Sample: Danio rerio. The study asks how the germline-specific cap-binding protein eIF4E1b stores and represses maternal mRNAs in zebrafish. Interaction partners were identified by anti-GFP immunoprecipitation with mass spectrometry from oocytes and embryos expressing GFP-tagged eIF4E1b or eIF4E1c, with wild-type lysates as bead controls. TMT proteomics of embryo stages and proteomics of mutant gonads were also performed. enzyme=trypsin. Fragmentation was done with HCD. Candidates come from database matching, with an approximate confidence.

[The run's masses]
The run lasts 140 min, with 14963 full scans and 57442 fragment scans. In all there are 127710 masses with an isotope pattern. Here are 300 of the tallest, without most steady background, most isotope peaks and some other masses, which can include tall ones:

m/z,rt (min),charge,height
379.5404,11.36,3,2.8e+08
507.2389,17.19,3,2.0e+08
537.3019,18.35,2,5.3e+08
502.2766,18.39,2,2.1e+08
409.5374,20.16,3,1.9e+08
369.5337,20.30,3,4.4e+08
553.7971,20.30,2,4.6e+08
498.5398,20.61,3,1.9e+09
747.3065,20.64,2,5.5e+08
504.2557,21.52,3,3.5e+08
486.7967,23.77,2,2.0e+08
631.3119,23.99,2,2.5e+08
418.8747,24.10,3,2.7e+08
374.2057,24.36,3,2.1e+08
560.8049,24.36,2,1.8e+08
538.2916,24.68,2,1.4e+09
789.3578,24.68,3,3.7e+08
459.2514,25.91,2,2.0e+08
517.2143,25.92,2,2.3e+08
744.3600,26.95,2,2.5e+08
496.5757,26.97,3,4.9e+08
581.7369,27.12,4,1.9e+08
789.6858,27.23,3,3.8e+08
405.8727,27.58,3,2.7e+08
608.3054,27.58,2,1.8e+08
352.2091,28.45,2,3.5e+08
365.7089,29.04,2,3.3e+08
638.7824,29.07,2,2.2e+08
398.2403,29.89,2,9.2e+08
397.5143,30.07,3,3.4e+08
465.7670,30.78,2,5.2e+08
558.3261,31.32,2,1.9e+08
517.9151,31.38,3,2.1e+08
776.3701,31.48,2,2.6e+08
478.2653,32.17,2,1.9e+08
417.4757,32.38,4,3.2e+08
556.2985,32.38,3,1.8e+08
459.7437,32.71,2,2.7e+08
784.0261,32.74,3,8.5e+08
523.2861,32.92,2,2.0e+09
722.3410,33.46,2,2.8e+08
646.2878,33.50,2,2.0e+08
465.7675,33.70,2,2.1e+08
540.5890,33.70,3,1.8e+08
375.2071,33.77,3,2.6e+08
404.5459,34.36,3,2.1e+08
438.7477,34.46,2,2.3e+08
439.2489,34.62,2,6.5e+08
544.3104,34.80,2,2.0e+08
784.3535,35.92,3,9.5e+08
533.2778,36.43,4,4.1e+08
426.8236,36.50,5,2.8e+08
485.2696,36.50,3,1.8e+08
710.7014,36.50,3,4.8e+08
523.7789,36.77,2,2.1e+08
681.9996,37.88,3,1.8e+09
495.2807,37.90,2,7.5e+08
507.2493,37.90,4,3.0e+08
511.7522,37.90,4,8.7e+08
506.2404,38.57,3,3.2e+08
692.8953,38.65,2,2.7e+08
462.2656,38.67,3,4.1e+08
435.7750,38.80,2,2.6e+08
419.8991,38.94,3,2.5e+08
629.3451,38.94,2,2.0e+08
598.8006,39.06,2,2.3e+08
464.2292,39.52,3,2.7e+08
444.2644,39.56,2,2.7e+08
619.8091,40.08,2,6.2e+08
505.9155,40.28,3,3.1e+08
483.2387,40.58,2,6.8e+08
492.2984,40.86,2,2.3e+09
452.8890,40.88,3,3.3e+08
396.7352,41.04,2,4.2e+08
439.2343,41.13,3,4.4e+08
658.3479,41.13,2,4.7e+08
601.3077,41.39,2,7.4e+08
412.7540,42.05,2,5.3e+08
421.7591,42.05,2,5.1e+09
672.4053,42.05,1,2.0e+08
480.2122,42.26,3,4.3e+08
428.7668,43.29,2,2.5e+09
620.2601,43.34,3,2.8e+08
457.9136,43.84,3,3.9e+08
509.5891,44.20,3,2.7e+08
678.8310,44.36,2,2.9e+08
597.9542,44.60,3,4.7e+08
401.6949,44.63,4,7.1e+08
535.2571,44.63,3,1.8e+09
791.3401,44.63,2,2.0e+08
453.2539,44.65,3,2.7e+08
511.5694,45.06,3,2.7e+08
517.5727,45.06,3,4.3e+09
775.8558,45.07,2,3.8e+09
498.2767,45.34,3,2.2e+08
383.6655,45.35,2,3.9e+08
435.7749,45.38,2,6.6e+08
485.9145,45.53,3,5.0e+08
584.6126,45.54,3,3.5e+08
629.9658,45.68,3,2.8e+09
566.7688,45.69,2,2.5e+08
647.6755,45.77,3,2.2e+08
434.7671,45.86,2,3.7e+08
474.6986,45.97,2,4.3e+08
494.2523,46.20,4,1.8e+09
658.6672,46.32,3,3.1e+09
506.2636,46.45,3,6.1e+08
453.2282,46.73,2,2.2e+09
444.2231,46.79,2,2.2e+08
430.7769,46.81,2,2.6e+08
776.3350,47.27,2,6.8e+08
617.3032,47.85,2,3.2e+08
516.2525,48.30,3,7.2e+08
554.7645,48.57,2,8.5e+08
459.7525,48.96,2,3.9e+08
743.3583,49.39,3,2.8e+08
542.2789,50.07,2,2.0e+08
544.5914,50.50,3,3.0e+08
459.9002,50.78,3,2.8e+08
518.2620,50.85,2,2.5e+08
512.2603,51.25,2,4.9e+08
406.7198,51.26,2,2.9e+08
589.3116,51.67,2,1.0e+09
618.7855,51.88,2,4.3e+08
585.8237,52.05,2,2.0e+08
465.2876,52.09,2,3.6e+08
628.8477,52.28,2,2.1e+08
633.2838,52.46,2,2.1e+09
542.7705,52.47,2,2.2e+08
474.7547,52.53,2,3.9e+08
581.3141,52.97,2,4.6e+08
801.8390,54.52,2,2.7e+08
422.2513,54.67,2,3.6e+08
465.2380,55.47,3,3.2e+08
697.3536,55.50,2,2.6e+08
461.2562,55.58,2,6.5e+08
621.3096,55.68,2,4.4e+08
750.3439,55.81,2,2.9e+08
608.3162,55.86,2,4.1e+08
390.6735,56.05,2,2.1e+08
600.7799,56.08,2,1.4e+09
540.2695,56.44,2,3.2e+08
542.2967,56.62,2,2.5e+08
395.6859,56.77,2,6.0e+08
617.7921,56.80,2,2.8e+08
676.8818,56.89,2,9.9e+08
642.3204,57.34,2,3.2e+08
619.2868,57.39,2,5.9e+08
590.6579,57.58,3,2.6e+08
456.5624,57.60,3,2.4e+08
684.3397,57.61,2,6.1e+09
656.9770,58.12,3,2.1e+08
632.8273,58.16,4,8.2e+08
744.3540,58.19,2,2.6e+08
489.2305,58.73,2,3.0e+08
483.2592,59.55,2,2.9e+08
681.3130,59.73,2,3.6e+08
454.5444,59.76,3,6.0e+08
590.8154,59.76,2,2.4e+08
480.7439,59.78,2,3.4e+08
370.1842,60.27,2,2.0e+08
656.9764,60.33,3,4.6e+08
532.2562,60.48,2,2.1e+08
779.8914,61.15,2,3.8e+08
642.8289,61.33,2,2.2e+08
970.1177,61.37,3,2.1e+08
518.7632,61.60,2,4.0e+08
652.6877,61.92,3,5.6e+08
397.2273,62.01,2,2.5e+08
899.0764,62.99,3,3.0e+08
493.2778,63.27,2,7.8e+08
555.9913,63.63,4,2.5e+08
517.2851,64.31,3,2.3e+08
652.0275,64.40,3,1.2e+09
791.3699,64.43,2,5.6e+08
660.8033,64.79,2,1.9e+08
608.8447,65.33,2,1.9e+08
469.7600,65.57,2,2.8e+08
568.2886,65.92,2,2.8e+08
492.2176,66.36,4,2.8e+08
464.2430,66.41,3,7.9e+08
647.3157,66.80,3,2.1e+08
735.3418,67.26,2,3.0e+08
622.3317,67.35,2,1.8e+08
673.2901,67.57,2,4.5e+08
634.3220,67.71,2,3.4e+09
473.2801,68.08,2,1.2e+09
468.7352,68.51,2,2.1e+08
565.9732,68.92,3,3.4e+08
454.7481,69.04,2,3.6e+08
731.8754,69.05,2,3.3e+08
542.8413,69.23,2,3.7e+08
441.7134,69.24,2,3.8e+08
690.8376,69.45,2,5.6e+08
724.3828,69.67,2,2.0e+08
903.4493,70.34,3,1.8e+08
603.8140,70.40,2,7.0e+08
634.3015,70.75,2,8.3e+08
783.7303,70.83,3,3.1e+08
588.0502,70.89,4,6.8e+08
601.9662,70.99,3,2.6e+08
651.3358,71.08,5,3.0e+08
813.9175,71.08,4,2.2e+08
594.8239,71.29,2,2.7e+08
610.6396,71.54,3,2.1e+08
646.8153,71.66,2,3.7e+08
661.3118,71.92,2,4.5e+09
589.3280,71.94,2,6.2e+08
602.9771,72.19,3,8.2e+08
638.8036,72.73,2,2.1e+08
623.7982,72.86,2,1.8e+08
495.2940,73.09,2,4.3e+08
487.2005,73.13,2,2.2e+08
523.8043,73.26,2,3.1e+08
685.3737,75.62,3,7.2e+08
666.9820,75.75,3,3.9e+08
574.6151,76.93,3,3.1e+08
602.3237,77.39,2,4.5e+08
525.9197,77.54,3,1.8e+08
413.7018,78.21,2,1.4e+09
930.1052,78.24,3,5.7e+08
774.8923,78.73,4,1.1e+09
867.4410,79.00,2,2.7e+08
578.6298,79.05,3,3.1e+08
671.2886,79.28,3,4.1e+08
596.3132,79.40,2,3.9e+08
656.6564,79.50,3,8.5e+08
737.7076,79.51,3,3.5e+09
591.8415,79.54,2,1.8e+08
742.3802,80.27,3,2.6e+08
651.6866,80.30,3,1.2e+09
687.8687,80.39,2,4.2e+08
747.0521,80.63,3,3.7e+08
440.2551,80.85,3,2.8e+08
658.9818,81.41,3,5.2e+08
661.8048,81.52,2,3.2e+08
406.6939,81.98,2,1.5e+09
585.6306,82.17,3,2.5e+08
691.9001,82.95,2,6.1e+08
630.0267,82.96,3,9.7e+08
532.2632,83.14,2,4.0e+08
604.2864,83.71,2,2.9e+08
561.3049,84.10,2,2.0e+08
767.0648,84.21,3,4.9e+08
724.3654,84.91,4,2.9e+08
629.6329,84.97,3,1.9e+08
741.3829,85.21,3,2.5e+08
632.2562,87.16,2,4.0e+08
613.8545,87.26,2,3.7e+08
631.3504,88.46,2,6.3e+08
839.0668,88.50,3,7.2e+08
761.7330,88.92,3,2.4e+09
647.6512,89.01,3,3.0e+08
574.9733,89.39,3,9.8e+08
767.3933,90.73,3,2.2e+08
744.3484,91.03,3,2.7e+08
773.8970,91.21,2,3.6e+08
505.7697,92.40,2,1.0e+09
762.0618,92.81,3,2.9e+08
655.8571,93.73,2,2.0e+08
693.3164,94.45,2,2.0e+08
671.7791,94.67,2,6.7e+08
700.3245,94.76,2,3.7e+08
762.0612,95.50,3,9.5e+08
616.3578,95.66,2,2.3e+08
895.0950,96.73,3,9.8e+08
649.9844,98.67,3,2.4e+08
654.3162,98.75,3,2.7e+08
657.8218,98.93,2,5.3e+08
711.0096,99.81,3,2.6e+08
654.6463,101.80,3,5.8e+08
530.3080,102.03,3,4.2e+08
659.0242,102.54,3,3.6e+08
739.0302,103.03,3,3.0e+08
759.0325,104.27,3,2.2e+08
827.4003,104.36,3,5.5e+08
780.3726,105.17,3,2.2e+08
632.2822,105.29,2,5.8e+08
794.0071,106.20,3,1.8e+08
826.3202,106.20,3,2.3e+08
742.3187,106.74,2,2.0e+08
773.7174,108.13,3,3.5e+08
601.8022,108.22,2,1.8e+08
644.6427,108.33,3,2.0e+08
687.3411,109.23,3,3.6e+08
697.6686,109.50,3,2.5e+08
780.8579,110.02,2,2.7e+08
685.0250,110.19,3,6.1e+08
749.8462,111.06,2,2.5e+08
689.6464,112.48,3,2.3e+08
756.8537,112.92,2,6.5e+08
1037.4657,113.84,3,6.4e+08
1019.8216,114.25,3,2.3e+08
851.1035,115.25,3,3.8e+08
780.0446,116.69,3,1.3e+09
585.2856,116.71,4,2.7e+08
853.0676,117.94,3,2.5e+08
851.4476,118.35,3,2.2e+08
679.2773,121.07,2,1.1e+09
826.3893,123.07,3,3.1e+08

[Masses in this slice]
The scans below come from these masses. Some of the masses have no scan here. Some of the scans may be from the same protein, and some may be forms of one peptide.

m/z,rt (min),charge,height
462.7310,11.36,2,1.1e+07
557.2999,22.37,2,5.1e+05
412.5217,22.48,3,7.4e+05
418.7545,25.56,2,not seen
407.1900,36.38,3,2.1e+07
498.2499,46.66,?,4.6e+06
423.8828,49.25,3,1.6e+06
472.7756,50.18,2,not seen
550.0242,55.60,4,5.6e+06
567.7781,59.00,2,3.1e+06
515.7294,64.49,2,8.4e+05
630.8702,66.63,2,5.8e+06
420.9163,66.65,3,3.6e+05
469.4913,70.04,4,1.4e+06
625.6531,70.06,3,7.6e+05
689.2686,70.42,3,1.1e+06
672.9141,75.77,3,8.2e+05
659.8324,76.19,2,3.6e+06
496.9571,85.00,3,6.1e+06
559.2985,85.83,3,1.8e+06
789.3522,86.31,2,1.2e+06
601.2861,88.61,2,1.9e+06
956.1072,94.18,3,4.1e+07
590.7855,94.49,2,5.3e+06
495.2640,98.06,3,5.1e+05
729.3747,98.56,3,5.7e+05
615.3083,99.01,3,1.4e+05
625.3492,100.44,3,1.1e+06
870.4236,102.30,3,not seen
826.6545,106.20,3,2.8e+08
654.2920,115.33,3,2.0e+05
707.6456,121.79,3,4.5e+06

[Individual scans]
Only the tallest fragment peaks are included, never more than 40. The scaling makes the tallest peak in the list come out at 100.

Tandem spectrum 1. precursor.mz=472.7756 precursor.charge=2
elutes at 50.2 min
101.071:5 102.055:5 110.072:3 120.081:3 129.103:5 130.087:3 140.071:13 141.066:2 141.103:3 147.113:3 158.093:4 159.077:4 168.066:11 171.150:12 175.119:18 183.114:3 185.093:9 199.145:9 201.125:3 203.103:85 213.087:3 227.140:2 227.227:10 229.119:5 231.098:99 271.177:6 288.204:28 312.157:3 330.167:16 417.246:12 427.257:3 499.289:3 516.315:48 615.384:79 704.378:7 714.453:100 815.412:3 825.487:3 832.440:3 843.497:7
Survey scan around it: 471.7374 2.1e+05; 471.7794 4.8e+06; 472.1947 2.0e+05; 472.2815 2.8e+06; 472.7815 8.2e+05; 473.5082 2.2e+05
Identified fragments: 175.119 = y1, 288.204 = y2, 417.246 = y3, 516.315 = y4, 615.384 = y5, 714.453 = y6, 843.497 = y7, 231.098 = b2, 330.167 = b3, 158.093 = y1-NH3, 271.177 = y2-NH3, 499.289 = y4-NH3, 825.487 = y7-H2O, 213.087 = b2-H2O, 312.157 = b3-H2O, 203.103 = a2, 171.150 = internal-VV-CO, 199.145 = internal-VV, 201.125 = internal-EV-CO, 229.119 = internal-EV, 427.257 = internal-EVVV, 102.055 = imm. E
Proposed peptide: TEVVVELR
Est. probability: 0.99
Competing matches: -

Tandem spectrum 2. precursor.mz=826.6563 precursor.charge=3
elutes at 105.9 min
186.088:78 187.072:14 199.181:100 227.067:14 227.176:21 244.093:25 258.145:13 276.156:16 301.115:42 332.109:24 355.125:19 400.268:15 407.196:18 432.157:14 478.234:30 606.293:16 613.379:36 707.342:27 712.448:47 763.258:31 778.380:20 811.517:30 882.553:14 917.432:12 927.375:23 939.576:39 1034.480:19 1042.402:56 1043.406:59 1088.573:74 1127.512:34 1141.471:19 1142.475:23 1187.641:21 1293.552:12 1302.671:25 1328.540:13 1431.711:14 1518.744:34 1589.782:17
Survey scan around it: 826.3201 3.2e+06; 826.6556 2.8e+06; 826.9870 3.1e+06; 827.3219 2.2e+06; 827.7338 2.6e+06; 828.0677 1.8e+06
Identified fragments: none
Proposed peptide: no confident match

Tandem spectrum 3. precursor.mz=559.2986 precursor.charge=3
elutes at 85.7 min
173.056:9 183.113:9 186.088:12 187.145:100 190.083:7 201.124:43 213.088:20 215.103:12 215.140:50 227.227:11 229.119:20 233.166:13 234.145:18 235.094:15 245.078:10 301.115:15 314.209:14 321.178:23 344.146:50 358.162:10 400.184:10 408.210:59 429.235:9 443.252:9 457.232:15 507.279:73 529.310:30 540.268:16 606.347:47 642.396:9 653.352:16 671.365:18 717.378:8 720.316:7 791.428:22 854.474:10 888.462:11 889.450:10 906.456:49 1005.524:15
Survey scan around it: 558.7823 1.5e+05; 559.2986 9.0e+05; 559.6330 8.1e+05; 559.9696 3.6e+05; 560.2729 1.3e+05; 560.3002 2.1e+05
Identified fragments: 234.145 = y2, 321.178 = y3, 408.210 = y4, 507.279 = y5, 606.347 = y6, 791.428 = y8, 906.456 = y9, 1005.524 = y10, 215.140 = b2, 314.209 = b3, 443.252 = b4, 671.365 = b6, 717.378 = y7-NH3, 540.268 = b5-H2O, 653.352 = b6-H2O, 187.145 = a2, 173.056 = internal-DG, 186.088 = internal-GQ, 201.124 = internal-VE-CO, 215.103 = internal-VD, 229.119 = internal-VE, 245.078 = internal-ED, 301.115 = internal-DGQ, 344.146 = internal-VED, 358.162 = internal-EDI, 400.184 = internal-VDGQ, 457.232 = internal-IVED
Proposed peptide: TIVEDIVDGQVVSSSK
Est. probability: 0.99
Competing matches: -

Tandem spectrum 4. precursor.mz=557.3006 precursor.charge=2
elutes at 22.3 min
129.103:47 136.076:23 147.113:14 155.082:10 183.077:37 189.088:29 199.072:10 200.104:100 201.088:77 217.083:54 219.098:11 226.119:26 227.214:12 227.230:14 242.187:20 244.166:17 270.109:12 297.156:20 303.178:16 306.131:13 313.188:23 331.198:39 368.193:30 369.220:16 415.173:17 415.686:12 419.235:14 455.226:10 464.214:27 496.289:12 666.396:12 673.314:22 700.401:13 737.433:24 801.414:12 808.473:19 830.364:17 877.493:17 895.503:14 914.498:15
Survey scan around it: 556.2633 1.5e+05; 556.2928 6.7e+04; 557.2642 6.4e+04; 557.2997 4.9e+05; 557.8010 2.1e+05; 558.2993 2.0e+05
Identified fragments: 219.098 = y2, 306.131 = y3, 673.314 = y7, 801.414 = y8, 914.498 = y9, 200.104 = b2, 313.188 = b3, 666.396 = b6, 737.433 = b7, 369.220 = b7++, 808.473 = b8, 895.503 = b9, 201.088 = y2-H2O, 183.077 = b2-NH3, 877.493 = b9-H2O, 189.088 = internal-SE-CO, 199.072 = internal-SE-H2O, 217.083 = internal-SE, 226.119 = internal-PQ, 242.187 = internal-LK, 297.156 = internal-PQA, 368.193 = internal-PQAA, 455.226 = internal-PQAAS
Proposed peptide: AQLKPQAASEA
Est. probability: 0.99
Competing matches: -

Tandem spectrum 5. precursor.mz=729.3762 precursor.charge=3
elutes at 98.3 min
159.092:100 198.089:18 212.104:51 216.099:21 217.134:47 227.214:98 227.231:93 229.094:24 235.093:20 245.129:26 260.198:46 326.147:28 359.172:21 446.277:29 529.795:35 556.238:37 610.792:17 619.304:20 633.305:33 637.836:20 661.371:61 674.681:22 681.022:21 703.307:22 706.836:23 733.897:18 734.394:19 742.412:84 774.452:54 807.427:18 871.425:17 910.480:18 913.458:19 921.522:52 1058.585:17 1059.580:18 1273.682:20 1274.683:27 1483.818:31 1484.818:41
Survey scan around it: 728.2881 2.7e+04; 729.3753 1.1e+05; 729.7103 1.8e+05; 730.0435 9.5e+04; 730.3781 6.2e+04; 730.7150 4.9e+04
Identified fragments: 260.198 = y2, 446.277 = y3, 661.371 = y5, 774.452 = y6, 921.522 = y7, 1058.585 = y8, 529.795 = y8++, 1273.682 = y10, 1483.818 = y12, 742.412 = y12++, 245.129 = b2, 359.172 = b3, 703.307 = b6, 913.458 = b8, 633.305 = b11++, 706.836 = b12++, 733.897 = y12-NH3++, 217.134 = a2, 198.089 = internal-NT-H2O, 212.104 = internal-PN, 216.099 = internal-NT, 229.094 = internal-NN, 326.147 = internal-PNN, 556.238 = internal-PNNTE, 159.092 = imm. W, 734.394 = y12-NH3++ isotope, 1059.580 = y8 isotope, 1274.683 = y10 isotope, 1484.818 = y12 isotope
Proposed peptide: FPNNTEPITNHFISQWLK
Est. probability: 0.99
Competing matches: -

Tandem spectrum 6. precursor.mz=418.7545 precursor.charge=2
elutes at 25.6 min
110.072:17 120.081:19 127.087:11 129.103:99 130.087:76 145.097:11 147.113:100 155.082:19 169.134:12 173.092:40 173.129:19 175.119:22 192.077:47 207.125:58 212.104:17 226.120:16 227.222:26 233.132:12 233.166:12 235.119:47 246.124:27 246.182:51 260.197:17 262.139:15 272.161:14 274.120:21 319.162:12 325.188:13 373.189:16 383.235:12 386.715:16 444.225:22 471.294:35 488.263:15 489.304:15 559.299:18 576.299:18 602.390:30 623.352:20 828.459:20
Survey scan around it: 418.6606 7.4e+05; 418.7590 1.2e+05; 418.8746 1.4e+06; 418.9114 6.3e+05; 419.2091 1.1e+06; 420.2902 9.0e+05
Identified fragments: none
Proposed peptide: not identified

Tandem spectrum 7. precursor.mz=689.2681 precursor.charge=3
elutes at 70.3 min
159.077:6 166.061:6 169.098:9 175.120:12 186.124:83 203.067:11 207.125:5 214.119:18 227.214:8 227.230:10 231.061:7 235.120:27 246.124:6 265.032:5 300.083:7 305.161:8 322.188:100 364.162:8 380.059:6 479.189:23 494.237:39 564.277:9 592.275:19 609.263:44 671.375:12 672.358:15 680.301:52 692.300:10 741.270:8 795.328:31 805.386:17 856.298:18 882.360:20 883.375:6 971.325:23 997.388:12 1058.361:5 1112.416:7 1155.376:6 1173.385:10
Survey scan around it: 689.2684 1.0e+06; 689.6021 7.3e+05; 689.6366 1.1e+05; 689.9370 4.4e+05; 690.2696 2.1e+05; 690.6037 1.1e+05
Identified fragments: 175.120 = y1, 322.188 = y2, 494.237 = y4, 609.263 = y5, 680.301 = y6, 795.328 = y7, 882.360 = y8, 997.388 = y9, 1112.416 = y10, 214.119 = b2, 692.300 = b6, 805.386 = b7, 305.161 = y2-NH3, 186.124 = a2, 203.067 = internal-DS, 207.125 = internal-PH-CO, 231.061 = internal-DD, 235.120 = internal-PH, 265.032 = internal-C[+45.9877]D, 364.162 = internal-PHE, 380.059 = internal-C[+45.9877]DD, 479.189 = internal-PHED, 592.275 = internal-PHEDI, 741.270 = internal-PHEDIC[+45.9877]
Proposed peptide: NVPHEDIC[+45.9877]DDSDADGDFR
Est. probability: 0.90
Competing matches: -

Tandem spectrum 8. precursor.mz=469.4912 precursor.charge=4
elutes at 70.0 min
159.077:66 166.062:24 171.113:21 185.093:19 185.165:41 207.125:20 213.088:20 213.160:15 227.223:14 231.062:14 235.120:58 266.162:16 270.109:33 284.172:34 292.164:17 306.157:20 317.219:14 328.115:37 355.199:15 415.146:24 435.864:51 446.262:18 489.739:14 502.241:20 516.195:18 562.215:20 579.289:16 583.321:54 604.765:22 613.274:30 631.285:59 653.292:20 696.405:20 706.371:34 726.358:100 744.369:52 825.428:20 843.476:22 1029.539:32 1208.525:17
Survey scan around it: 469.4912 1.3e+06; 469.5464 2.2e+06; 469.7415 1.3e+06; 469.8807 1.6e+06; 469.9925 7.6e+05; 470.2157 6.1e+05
Identified fragments: 317.219 = y3, 446.262 = y4, 583.321 = y5, 292.164 = y5++, 696.405 = y6, 843.476 = y7, 1029.539 = y9, 706.371 = y13++, 159.077 = b2, 270.109 = internal-PGD, 306.157 = internal-APH
Proposed peptide: SAAPHPGDIGEFIHEGLK
Est. probability: 0.90
Competing matches: -

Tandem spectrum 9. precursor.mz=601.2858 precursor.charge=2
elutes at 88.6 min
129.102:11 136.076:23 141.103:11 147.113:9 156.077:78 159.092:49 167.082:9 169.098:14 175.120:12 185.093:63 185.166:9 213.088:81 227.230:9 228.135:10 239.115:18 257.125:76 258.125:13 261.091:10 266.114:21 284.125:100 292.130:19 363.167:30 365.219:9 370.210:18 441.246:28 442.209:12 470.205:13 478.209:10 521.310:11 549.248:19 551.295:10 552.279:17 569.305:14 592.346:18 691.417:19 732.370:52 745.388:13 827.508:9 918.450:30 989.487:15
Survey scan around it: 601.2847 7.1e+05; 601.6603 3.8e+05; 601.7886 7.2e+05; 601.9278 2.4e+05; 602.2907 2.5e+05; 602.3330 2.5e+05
Identified fragments: 156.077 = y1, 257.125 = y2, 370.210 = y3, 441.246 = y4, 569.305 = y5, 732.370 = y6, 918.450 = y7, 989.487 = y8, 213.088 = b2, 284.125 = b3, 470.205 = b4, 239.115 = y2-H2O, 551.295 = y5-H2O, 552.279 = y5-NH3, 266.114 = b3-H2O, 185.093 = a2, 442.209 = a4, 141.103 = internal-PA-CO, 169.098 = internal-PA, 258.125 = internal-AW, 292.130 = internal-YQ, 363.167 = internal-YQA, 478.209 = internal-WYQ, 549.248 = internal-AWYQ, 136.076 = imm. Y, 159.092 = imm. W
Proposed peptide: DPAWYQAITH
Est. probability: 0.99
Competing matches: -

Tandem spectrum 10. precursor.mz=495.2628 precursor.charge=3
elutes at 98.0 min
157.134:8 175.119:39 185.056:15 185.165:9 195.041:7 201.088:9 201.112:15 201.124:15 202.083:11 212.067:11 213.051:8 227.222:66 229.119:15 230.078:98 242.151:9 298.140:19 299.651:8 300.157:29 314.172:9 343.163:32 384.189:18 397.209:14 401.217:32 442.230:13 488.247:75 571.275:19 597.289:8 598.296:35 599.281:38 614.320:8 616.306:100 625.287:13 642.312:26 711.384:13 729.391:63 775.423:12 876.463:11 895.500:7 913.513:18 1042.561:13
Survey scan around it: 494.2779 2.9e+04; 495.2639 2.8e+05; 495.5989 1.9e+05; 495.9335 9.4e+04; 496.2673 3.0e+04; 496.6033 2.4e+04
Identified fragments: 175.119 = y1, 401.217 = y3, 201.112 = y3++, 488.247 = y4, 616.306 = y5, 729.391 = y6, 913.513 = y8, 1042.561 = y9, 230.078 = b2, 343.163 = b3, 442.230 = b4, 571.275 = b5, 642.312 = b6, 384.189 = y3-NH3, 598.296 = y5-H2O, 599.281 = y5-NH3, 299.651 = y5-H2O++, 711.384 = y6-H2O, 895.500 = y8-H2O, 212.067 = b2-H2O, 213.051 = b2-NH3, 625.287 = b6-NH3, 202.083 = a2, 614.320 = a6, 201.088 = internal-EA, 201.124 = internal-VE-CO, 229.119 = internal-VE, 242.151 = internal-IQ, 300.157 = internal-VEA, 314.172 = internal-EAI
Proposed peptide: DNIVEAIIQSPER
Est. probability: 0.99
Competing matches: -

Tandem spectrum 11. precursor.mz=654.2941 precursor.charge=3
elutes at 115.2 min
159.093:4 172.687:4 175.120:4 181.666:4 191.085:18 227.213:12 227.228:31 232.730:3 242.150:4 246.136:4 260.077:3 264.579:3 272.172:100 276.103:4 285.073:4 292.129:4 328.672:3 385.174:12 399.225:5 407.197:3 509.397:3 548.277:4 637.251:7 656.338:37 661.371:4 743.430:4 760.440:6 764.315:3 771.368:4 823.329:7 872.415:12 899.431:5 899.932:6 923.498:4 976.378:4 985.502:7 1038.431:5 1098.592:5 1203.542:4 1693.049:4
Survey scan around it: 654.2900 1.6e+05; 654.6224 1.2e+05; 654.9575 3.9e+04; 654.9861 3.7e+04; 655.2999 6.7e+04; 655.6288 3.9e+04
Identified fragments: 175.120 = y1, 272.172 = y2, 656.338 = y6, 328.672 = y6++, 771.368 = y7, 872.415 = y8, 985.502 = y9, 1098.592 = y10, 276.103 = b3, 976.378 = b8, 191.085 = a2, 242.150 = internal-QI, 292.129 = internal-YQ, 385.174 = internal-TDPA
Proposed peptide: SMGFC[+45.9877]YQILTDPATDPR
Est. probability: 0.90
Competing matches: -

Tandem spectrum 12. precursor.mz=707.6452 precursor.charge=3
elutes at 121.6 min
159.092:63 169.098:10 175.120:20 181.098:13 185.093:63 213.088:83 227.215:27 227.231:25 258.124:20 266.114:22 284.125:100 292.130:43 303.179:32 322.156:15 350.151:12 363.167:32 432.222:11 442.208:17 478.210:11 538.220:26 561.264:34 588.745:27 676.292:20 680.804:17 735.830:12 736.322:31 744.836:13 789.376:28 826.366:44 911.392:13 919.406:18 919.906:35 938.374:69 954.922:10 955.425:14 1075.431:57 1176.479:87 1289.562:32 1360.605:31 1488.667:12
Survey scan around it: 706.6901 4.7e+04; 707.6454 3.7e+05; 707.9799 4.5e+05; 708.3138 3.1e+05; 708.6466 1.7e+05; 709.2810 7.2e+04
Relative to scan 9, the neutral mass is about 919.36 Da heavier. Recurring here: that scan's b2 and b3. Shifted by that mass: scan 9's y1 to 1075.431 (y8 here), y2 to 1176.479 (y9 here), y3 to 1289.562 (y10 here), y4 to 1360.605 (y11 here), y5 to 1488.667 (y12 here).
Identified fragments: 175.120 = y1, 303.179 = y2, 432.222 = y3, 561.264 = y4, 676.292 = y5, 789.376 = y6, 938.374 = y7, 1075.431 = y8, 538.220 = y8++, 1176.479 = y9, 588.745 = y9++, 1289.562 = y10, 1360.605 = y11, 680.804 = y11++, 1488.667 = y12, 744.836 = y12++, 826.366 = y13++, 919.406 = y14++, 954.922 = y15++, 213.088 = b2, 284.125 = b3, 735.830 = y12-H2O++, 736.322 = y12-NH3++, 266.114 = b3-H2O, 185.093 = a2, 169.098 = internal-PA, 258.124 = internal-AW, 292.130 = internal-YQ, 322.156 = internal-WY-CO, 350.151 = internal-WY, 363.167 = internal-YQA, 478.210 = internal-WYQ, 159.092 = imm. W, 919.906 = y14++ isotope, 955.425 = y15++ isotope
Proposed peptide: DPAWYQAITHC[+45.9877]LDEEQR
Est. probability: 0.90
Competing matches: -

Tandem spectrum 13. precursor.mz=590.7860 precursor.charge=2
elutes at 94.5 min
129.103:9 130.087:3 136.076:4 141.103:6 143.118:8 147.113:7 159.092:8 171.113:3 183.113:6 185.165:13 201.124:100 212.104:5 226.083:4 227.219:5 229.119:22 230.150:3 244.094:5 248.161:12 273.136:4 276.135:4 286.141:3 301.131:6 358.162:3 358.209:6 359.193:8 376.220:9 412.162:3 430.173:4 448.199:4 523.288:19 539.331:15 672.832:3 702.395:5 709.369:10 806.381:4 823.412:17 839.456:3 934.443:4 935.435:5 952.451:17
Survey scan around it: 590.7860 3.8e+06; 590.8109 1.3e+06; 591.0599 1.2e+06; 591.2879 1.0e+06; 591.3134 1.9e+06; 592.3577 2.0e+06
Identified fragments: 147.113 = y1, 248.161 = y2, 376.220 = y3, 523.288 = y4, 709.369 = y5, 823.412 = y6, 952.451 = y7, 229.119 = b2, 358.162 = b3, 129.103 = y1-H2O, 130.087 = y1-NH3, 230.150 = y2-H2O, 358.209 = y3-H2O, 359.193 = y3-NH3, 806.381 = y6-NH3, 934.443 = y7-H2O, 935.435 = y7-NH3, 201.124 = a2, 226.083 = internal-EN-H2O, 244.094 = internal-EN, 273.136 = internal-NW-CO, 276.135 = internal-FQ, 301.131 = internal-NW, 412.162 = internal-ENW-H2O, 430.173 = internal-ENW, 448.199 = internal-NWF, 159.092 = imm. W
Proposed peptide: DLENWFQTK
Est. probability: 0.99
Competing matches: -

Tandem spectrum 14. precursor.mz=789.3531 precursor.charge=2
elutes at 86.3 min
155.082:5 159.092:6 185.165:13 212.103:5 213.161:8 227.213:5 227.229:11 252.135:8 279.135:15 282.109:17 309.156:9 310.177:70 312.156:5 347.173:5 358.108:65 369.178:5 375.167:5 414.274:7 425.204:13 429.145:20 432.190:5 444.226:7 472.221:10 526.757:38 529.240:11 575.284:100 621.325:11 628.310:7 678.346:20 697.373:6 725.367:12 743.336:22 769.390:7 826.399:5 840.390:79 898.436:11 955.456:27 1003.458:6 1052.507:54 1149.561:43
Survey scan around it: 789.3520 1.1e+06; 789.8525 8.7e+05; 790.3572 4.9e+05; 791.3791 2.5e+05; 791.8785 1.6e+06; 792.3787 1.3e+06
Identified fragments: 310.177 = y2, 425.204 = y3, 621.325 = y5, 678.346 = y6, 898.436 = y8, 955.456 = y9, 1052.507 = y10, 526.757 = y10++, 1149.561 = y11, 575.284 = y11++, 358.108 = b3, 429.145 = b4, 155.082 = internal-PG, 212.103 = internal-PGG, 252.135 = internal-PPG, 309.156 = internal-PPGG, 312.156 = internal-PVD, 369.178 = internal-GPVD, 375.167 = internal-PGGY, 432.190 = internal-PGGYG, 472.221 = internal-PPGGY, 529.240 = internal-PPGGYG
Proposed peptide: [Gln->pyro-Glu]-QDMAPPGGYGPVDYK
Est. probability: 0.99
Competing matches: -

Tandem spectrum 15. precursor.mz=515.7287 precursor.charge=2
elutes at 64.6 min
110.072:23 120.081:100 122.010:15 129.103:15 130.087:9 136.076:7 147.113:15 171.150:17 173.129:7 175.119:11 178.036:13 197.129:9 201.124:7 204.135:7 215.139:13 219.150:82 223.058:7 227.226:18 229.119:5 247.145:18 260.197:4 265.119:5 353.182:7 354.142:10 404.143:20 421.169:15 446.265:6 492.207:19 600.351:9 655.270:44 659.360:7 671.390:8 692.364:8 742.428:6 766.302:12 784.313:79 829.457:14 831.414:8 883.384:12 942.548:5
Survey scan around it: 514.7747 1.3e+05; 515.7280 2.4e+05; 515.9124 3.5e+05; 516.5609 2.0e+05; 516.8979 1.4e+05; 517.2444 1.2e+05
Identified fragments: 175.119 = y1, 421.169 = y3, 492.207 = y4, 655.270 = y5, 784.313 = y6, 883.384 = y7, 247.145 = b2, 404.143 = y3-NH3, 766.302 = y6-H2O, 219.150 = a2, 201.124 = internal-VE-CO, 229.119 = internal-VE, 120.081 = imm. F, 136.076 = imm. Y
Proposed peptide: FVEYAPC[+45.9877]R
Est. probability: 0.90
Competing matches: -

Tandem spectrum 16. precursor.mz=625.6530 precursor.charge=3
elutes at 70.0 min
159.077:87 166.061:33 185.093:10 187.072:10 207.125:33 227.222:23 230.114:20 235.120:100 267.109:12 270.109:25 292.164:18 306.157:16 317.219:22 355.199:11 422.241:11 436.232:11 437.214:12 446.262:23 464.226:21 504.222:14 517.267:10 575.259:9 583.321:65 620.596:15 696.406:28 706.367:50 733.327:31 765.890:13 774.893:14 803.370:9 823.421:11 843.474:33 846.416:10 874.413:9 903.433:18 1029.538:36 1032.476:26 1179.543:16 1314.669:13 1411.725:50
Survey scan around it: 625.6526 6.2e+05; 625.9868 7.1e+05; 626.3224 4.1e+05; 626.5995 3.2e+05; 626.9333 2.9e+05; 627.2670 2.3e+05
The same neutral mass as scan 8, at another charge and at about the same time. Shared peaks include scan 8's y3, y4, y5, y5++, y6, y7, y9 and y13++.
Identified fragments: 317.219 = y3, 446.262 = y4, 583.321 = y5, 292.164 = y5++, 696.406 = y6, 843.474 = y7, 422.241 = y7++, 1029.538 = y9, 1314.669 = y12, 1411.725 = y13, 706.367 = y13++, 774.893 = y14++, 823.421 = y15++, 159.077 = b2, 230.114 = b3, 464.226 = b5, 733.327 = b8, 846.416 = b9, 903.433 = b10, 1032.476 = b11, 1179.543 = b12, 765.890 = y14-H2O++, 436.232 = a5, 187.072 = internal-GE, 207.125 = internal-PH-CO, 235.120 = internal-PH, 267.109 = internal-HE, 270.109 = internal-PGD, 306.157 = internal-APH, 437.214 = internal-IHEG, 504.222 = internal-PHPGD
Proposed peptide: SAAPHPGDIGEFIHEGLK
Est. probability: 0.99
Competing matches: -

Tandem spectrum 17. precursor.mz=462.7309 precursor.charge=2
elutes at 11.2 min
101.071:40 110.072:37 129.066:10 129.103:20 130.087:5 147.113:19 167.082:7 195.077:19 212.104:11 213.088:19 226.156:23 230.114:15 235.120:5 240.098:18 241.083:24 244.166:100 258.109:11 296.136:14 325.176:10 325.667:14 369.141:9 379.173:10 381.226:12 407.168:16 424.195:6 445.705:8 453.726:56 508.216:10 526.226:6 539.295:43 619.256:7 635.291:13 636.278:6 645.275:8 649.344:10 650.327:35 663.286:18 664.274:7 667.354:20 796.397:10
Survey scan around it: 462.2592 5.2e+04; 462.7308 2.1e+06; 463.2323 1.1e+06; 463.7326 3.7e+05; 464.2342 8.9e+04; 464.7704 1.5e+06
Identified fragments: 147.113 = y1, 667.354 = y5, 796.397 = y6, 258.109 = b2, 129.103 = y1-H2O, 130.087 = y1-NH3, 650.327 = y5-NH3, 325.667 = y5-NH3++, 240.098 = b2-H2O, 241.083 = b2-NH3, 101.071 = a1, 230.114 = a2, 453.726 = precursor-H2O++
Proposed peptide: QELM[Oxidation]LM[Oxidation]K
Est. probability: 0.60
Competing matches: -

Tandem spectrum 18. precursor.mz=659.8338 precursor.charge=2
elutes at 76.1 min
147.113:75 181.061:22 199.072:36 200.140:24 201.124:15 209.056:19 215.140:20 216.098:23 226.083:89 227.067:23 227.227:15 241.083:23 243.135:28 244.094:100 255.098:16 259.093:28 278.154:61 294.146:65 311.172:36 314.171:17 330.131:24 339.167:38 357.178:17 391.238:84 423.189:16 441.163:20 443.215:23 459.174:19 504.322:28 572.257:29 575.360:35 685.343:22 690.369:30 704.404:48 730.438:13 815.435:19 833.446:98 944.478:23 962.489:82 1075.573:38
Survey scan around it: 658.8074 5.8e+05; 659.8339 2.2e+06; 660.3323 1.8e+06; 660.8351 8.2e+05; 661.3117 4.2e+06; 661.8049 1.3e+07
Identified fragments: 147.113 = y1, 278.154 = y2, 391.238 = y3, 504.322 = y4, 575.360 = y5, 704.404 = y6, 833.446 = y7, 962.489 = y8, 1075.573 = y9, 244.094 = b2, 357.178 = b3, 815.435 = y7-H2O, 944.478 = y8-H2O, 226.083 = b2-H2O, 227.067 = b2-NH3, 339.167 = b3-H2O, 216.098 = a2, 215.140 = internal-LE-CO, 241.083 = internal-EE-H2O, 243.135 = internal-LE, 259.093 = internal-EE, 314.171 = internal-EAI, 330.131 = internal-EEA, 443.215 = internal-EEAI, 459.174 = internal-EEEA
Proposed peptide: ENLEEEAILMK
Est. probability: 0.99
Competing matches: -

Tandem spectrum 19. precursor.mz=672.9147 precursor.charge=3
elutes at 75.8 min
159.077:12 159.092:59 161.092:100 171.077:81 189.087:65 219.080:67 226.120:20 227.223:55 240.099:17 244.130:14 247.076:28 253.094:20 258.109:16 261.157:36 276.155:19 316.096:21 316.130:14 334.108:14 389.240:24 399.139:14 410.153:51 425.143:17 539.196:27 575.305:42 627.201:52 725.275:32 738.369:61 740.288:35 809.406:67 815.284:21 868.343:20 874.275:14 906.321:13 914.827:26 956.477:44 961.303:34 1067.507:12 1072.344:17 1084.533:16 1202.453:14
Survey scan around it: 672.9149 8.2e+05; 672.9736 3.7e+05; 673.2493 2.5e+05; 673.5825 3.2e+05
Identified fragments: 261.157 = y2, 410.153 = y3, 539.196 = y4, 725.275 = y5, 874.275 = y6, 961.303 = y7, 1202.453 = y9, 914.827 = y15++, 189.087 = b2, 815.284 = b8, 244.130 = y2-NH3, 1072.344 = y8-NH3, 906.321 = y15-NH3++, 171.077 = b2-H2O, 258.109 = b3-H2O, 399.139 = b8-H2O++, 161.092 = a2, 253.094 = internal-DH, 316.130 = internal-WE, 425.143 = internal-DGDH, 159.092 = imm. W
Proposed peptide: STSDGDHDIQSC[+45.9877]WEC[+45.9877]NK
Est. probability: 0.90
Competing matches: -
Probably mixed in: DMSAQQSGQQFAYGELEK, charge 3, m/z 672.97; its peaks: 247.076 = b2, 276.155 = y2, 334.108 = b3, 389.240 = y3, 575.305 = y5, 738.369 = y6, 809.406 = y7, 956.477 = y8, 1084.533 = y9

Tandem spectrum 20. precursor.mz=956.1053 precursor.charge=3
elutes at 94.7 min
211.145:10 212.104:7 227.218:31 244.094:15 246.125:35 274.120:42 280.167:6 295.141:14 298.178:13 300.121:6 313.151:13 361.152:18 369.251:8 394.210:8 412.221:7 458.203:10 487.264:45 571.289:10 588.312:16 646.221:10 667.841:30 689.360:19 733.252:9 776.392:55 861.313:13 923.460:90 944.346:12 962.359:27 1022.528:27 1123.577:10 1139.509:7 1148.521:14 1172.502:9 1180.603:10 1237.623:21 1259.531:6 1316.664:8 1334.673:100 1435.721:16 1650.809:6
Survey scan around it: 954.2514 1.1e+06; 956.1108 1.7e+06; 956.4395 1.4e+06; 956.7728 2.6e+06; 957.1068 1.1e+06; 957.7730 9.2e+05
Identified fragments: none
Proposed peptide: no reliable match

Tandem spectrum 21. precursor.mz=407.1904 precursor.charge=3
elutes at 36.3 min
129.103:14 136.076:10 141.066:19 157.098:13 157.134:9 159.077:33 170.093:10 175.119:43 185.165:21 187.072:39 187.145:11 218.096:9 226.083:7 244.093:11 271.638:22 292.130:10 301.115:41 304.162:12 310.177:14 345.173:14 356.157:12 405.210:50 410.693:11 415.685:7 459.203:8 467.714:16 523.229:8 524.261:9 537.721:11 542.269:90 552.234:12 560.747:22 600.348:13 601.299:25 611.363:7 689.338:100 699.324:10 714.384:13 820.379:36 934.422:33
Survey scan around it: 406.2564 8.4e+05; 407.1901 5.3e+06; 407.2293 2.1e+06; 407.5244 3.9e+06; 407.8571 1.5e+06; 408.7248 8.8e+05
Identified fragments: 175.119 = y1, 304.162 = y2, 405.210 = y3, 542.269 = y4, 271.638 = y4++, 689.338 = y5, 345.173 = y5++, 820.379 = y6, 410.693 = y6++, 934.422 = y7, 467.714 = y7++, 560.747 = y9++, 157.098 = b2, 523.229 = b9++, 524.261 = y4-H2O, 459.203 = y7-NH3++, 552.234 = y9-NH3++, 129.103 = a2, 159.077 = internal-GE-CO, 187.072 = internal-GE, 226.083 = internal-EN-H2O, 244.093 = internal-EN, 301.115 = internal-GEN
Proposed peptide: VGENMFHTER
Est. probability: 0.99
Competing matches: -

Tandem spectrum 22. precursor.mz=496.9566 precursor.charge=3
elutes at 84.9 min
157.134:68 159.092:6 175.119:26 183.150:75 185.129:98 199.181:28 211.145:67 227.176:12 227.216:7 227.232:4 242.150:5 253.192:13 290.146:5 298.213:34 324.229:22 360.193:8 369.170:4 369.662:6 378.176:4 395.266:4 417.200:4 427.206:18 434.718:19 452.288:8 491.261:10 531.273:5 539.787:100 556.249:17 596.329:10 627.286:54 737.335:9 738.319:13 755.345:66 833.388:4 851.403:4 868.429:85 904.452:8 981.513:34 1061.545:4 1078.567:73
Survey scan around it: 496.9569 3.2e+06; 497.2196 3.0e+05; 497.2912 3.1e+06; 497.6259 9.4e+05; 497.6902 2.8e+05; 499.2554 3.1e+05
Identified fragments: 175.119 = y1, 290.146 = y2, 427.206 = y3, 556.249 = y4, 627.286 = y5, 755.345 = y6, 378.176 = y6++, 868.429 = y7, 434.718 = y7++, 981.513 = y8, 491.261 = y8++, 1078.567 = y9, 539.787 = y9++, 596.329 = y10++, 185.129 = b2, 298.213 = b3, 737.335 = y6-H2O, 738.319 = y6-NH3, 369.170 = y6-H2O++, 369.662 = y6-NH3++, 851.403 = y7-NH3, 1061.545 = y9-NH3, 531.273 = y9-NH3++, 157.134 = a2, 183.150 = internal-LP-CO, 199.181 = internal-LL-CO, 211.145 = internal-LP, 227.176 = internal-LL, 242.150 = internal-LQ, 324.229 = internal-LLP, 395.266 = internal-ALLP, 452.288 = internal-PLLQ
Proposed peptide: IALLPLLQAEHDR
Est. probability: 0.99
Competing matches: -

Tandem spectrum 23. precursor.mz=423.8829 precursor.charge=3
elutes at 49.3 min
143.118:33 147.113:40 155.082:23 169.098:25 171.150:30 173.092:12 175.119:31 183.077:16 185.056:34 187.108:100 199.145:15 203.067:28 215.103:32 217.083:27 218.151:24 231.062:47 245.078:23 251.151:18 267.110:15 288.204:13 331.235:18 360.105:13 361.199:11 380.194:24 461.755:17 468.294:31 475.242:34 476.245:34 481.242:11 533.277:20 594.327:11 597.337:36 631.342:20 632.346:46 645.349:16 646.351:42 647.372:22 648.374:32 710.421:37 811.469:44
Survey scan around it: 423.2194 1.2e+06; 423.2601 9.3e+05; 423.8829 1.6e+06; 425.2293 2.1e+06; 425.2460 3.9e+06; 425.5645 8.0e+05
Identified fragments: 147.113 = y1, 218.151 = y2, 331.235 = y3, 468.294 = y4, 597.337 = y5, 710.421 = y6, 811.469 = y7, 215.103 = b2, 461.755 = y8-H2O++, 187.108 = a2, 360.105 = internal-DDE, 380.194 = internal-LEH, 481.242 = internal-TLEH
Proposed peptide: VDDETLEHLAK
Est. probability: 0.99
Competing matches: -

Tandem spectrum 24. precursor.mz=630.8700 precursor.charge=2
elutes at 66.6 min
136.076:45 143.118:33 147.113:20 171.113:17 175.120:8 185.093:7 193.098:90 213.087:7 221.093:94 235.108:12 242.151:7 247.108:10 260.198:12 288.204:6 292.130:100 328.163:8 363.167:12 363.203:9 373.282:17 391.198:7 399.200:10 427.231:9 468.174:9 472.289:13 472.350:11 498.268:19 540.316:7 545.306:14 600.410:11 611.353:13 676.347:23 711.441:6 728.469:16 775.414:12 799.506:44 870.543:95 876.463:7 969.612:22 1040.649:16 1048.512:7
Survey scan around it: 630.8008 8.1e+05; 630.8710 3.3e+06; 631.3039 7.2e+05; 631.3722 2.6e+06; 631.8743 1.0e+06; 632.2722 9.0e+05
Identified fragments: 147.113 = y1, 260.198 = y2, 373.282 = y3, 472.350 = y4, 600.410 = y5, 728.469 = y6, 799.506 = y7, 870.543 = y8, 969.612 = y9, 1040.649 = y10, 221.093 = b2, 292.130 = b3, 391.198 = b4, 711.441 = y6-NH3, 193.098 = a2, 363.203 = a4, 143.118 = internal-AV-CO, 171.113 = internal-AV, 235.108 = internal-YA, 242.151 = internal-AVA, 328.163 = internal-AQQ, 399.200 = internal-AAQQ, 427.231 = internal-AQQV, 136.076 = imm. Y
Proposed peptide: GYAVAAQQVLLK
Est. probability: 0.99
Competing matches: -

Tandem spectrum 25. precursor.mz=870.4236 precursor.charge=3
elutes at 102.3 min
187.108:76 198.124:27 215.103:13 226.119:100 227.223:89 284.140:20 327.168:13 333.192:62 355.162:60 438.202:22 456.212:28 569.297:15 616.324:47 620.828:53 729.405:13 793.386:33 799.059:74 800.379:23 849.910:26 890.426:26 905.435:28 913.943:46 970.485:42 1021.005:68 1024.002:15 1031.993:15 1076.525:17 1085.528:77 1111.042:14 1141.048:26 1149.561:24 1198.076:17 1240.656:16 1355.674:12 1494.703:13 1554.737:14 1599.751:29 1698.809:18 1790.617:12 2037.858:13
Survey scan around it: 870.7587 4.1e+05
Identified fragments: 333.192 = y2, 616.324 = y4, 729.405 = y5, 1240.656 = y9, 620.828 = y9++, 1355.674 = y10, 1599.751 = y12, 800.379 = y12++, 1698.809 = y13, 849.910 = y13++, 913.943 = y14++, 970.485 = y15++, 1021.005 = y16++, 1085.528 = y17++, 1149.561 = y18++, 1198.076 = y19++, 799.059 = y19+++, 215.103 = b2, 905.435 = y14-NH3++, 1076.525 = y17-H2O++, 1141.048 = y18-NH3++, 187.108 = a2, 198.124 = internal-PQ-CO, 226.119 = internal-PQ, 284.140 = internal-PW, 355.162 = internal-PQE, 456.212 = internal-PQET, 569.297 = internal-PQETL
Proposed peptide: DVPQETLQVDEDERPELPWWK
Est. probability: 0.99
Competing matches: -

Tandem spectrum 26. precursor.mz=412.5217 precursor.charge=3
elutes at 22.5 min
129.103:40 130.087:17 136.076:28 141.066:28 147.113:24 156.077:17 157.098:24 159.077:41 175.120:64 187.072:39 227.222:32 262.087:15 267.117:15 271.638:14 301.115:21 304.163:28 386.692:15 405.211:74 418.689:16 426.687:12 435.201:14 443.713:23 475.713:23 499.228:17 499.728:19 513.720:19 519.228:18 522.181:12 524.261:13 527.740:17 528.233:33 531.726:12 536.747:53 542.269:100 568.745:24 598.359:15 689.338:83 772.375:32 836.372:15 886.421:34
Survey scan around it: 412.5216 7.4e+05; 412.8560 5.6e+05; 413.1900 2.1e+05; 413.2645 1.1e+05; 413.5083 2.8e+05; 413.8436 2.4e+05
Against scan 21, this peptide measures about 15.99 Da heavier. Shared peaks include scan 21's b2, y1, y2, y3, y4, y4++ and y5. Shifted by that mass, divided by the ion's charge: scan 21's y6 to 836.372, y6++ to 418.689, y7++ to 475.713, y9++ to 568.745.
Identified fragments: 175.120 = y1, 304.163 = y2, 405.211 = y3, 542.269 = y4, 271.638 = y4++, 689.338 = y5, 836.372 = y6, 418.689 = y6++, 475.713 = y7++, 568.745 = y9++, 157.098 = b2, 524.261 = y4-H2O, 772.375 = y6-CH4SO, 386.692 = y6-CH4SO++, 886.421 = y7-CH4SO, 443.713 = y7-CH4SO++, 531.726 = y8-NH3++, 536.747 = y9-CH4SO++, 129.103 = a2, 159.077 = internal-GE-CO, 187.072 = internal-GE, 262.087 = internal-NM[Oxidation], 301.115 = internal-GEN
Proposed peptide: VGENM[Oxidation]FHTER
Est. probability: 0.99
Competing matches: -

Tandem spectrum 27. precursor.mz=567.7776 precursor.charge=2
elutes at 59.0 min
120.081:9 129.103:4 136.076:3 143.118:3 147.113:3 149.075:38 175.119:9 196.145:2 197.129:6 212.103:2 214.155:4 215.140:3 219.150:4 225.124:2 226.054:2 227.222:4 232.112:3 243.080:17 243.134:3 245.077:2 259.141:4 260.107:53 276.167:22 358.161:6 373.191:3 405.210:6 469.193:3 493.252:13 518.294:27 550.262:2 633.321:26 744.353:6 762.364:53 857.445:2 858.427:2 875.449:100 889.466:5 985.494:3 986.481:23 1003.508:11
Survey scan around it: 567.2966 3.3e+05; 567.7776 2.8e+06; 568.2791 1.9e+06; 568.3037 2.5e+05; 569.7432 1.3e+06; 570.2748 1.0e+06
Identified fragments: 175.119 = y1, 276.167 = y2, 405.210 = y3, 518.294 = y4, 633.321 = y5, 762.364 = y6, 875.449 = y7, 1003.508 = y8, 260.107 = b2, 373.191 = b3, 259.141 = y2-NH3, 744.353 = y6-H2O, 857.445 = y7-H2O, 858.427 = y7-NH3, 985.494 = y8-H2O, 986.481 = y8-NH3, 493.252 = y8-H2O++, 243.080 = b2-NH3, 232.112 = a2, 215.140 = internal-IE-CO, 225.124 = internal-IE-H2O, 243.134 = internal-IE, 245.077 = internal-ED, 358.161 = internal-IED
Proposed peptide: MQIEDLETR
Est. probability: 0.99
Competing matches: -

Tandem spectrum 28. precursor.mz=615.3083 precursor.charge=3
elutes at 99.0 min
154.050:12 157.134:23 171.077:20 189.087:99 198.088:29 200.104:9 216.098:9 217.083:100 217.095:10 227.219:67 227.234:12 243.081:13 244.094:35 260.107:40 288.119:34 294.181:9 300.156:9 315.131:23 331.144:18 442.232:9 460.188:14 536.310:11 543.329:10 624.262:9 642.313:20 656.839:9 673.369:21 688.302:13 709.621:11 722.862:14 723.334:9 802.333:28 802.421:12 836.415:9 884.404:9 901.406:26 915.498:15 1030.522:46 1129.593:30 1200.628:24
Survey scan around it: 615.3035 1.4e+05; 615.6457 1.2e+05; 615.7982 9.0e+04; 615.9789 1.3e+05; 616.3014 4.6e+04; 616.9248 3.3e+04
Identified fragments: 294.181 = y2, 536.310 = y4, 673.369 = y5, 915.498 = y7, 1030.522 = y8, 1129.593 = y9, 1200.628 = y10, 217.083 = b2, 288.119 = b3, 189.087 = a2, 200.104 = internal-QA, 216.098 = internal-DQ-CO, 244.094 = internal-DQ, 300.156 = internal-ALD, 315.131 = internal-DQA
Proposed peptide: SEALDQAVDIEHEIFK
Est. probability: 0.99
Competing matches: -

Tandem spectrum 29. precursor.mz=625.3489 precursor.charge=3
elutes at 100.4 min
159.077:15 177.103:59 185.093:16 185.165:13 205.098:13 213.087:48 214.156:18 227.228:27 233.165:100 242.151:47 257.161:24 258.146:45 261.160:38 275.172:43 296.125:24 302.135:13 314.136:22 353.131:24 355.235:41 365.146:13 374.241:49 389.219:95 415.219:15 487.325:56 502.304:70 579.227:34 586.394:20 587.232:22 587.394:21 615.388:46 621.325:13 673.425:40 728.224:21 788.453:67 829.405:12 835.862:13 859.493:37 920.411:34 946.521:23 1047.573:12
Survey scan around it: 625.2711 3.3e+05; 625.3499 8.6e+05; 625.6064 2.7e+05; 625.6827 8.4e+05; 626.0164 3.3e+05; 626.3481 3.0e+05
Identified fragments: 275.172 = y2, 374.241 = y3, 487.325 = y4, 586.394 = y5, 673.425 = y6, 788.453 = y7, 859.493 = y8, 946.521 = y9, 1047.573 = y10, 261.160 = b2, 389.219 = b3, 502.304 = b4, 615.388 = b5, 257.161 = y2-H2O, 258.146 = y2-NH3, 621.325 = y12-H2O++, 233.165 = a2, 587.394 = a5, 159.077 = internal-SA, 185.093 = internal-PD-CO, 213.087 = internal-PD, 214.156 = internal-IQ-CO, 242.151 = internal-IQ, 296.125 = internal-PDT-H2O, 302.135 = internal-DSV, 314.136 = internal-PDT, 355.235 = internal-IQL, 415.219 = internal-DSVL, 587.232 = internal-PDTSAD
Proposed peptide: FIQLLPDTSADSVLVQK
Est. probability: 0.99
Competing matches: -

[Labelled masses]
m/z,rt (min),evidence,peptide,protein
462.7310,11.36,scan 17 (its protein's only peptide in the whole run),QELM[Oxidation]LM[Oxidation]K (uncertain),"stat6, if the peptide is right (rests on one peptide)"
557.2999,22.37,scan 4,AQLKPQAASEA,itga5
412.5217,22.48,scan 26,VGENM[Oxidation]FHTER,ndufa13
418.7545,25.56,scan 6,unlabelled,-
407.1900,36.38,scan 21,VGENMFHTER,ndufa13
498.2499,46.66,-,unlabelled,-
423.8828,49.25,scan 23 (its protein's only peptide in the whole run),VDDETLEHLAK,get4 (rests on one peptide)
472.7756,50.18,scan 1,TEVVVELR,kpna4
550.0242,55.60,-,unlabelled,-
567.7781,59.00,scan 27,MQIEDLETR,ndufa13
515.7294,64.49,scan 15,FVEYAPC[+45.9877]R,itga5
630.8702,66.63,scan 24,GYAVAAQQVLLK,ipo7
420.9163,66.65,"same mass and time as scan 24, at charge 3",GYAVAAQQVLLK,ipo7
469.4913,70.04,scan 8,SAAPHPGDIGEFIHEGLK,cdh2
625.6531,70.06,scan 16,SAAPHPGDIGEFIHEGLK,cdh2
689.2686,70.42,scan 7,NVPHEDIC[+45.9877]DDSDADGDFR,kpna4
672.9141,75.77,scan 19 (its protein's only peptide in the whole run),STSDGDHDIQSC[+45.9877]WEC[+45.9877]NK,gig2o (rests on one peptide)
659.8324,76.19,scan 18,ENLEEEAILMK,ndufa13
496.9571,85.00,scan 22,IALLPLLQAEHDR,ndufa13
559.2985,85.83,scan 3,TIVEDIVDGQVVSSSK,krt15 (or a close relative)
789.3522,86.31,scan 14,[Gln->pyro-Glu]-QDMAPPGGYGPVDYK,ndufa13
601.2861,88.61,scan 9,DPAWYQAITH,ipo7
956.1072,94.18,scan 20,unlabelled,-
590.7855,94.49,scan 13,DLENWFQTK,krt15 (or a close relative)
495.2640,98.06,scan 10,DNIVEAIIQSPER,ipo7
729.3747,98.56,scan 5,FPNNTEPITNHFISQWLK,ipo7
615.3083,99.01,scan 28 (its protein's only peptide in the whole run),SEALDQAVDIEHEIFK,recql5 (rests on one peptide)
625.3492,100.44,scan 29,FIQLLPDTSADSVLVQK,ipo7
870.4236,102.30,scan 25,DVPQETLQVDEDERPELPWWK,ipo7
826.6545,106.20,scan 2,unlabelled,-
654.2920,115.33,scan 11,SMGFC[+45.9877]YQILTDPATDPR,ipo7
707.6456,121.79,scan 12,DPAWYQAITHC[+45.9877]LDEEQR,ipo7

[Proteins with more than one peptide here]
- Scans 1 and 7: 2 peptides of Importin subunit alpha (kpna4, Q7ZVY9). These scans cover residues 30-37 and 50-67 of its 521 residues.
- Scans 3 and 13: 2 peptides of Keratin 15 (krt15, B0UYS0). These scans cover residues 293-301 and 444-459 of its 460 residues.
- Scans 4 and 15: 2 peptides of Integrin alpha-5 precursor (itga5, Q5I2A9). These scans cover residues 173-180 and 1043-1053 of its 1053 residues.
- Scans 5, 9, 10, 11, 12, 24, 25 and 29: 8 peptides of Importin-7 (ipo7, Q6NYN3). These scans cover residues 93-105, 185-201, 239-259, 295-306, 411-427, 806-823 and 974-990 of its 1039 residues.
- Scans 14, 18, 21, 22, 26 and 27: 5 peptides of NADH dehydrogenase [ubiquinone] 1 alpha subcomplex subunit 13 (ndufa13, Q6PC49). These scans cover residues 8-22, 60-81, 89-99 and 106-115 of its 144 residues.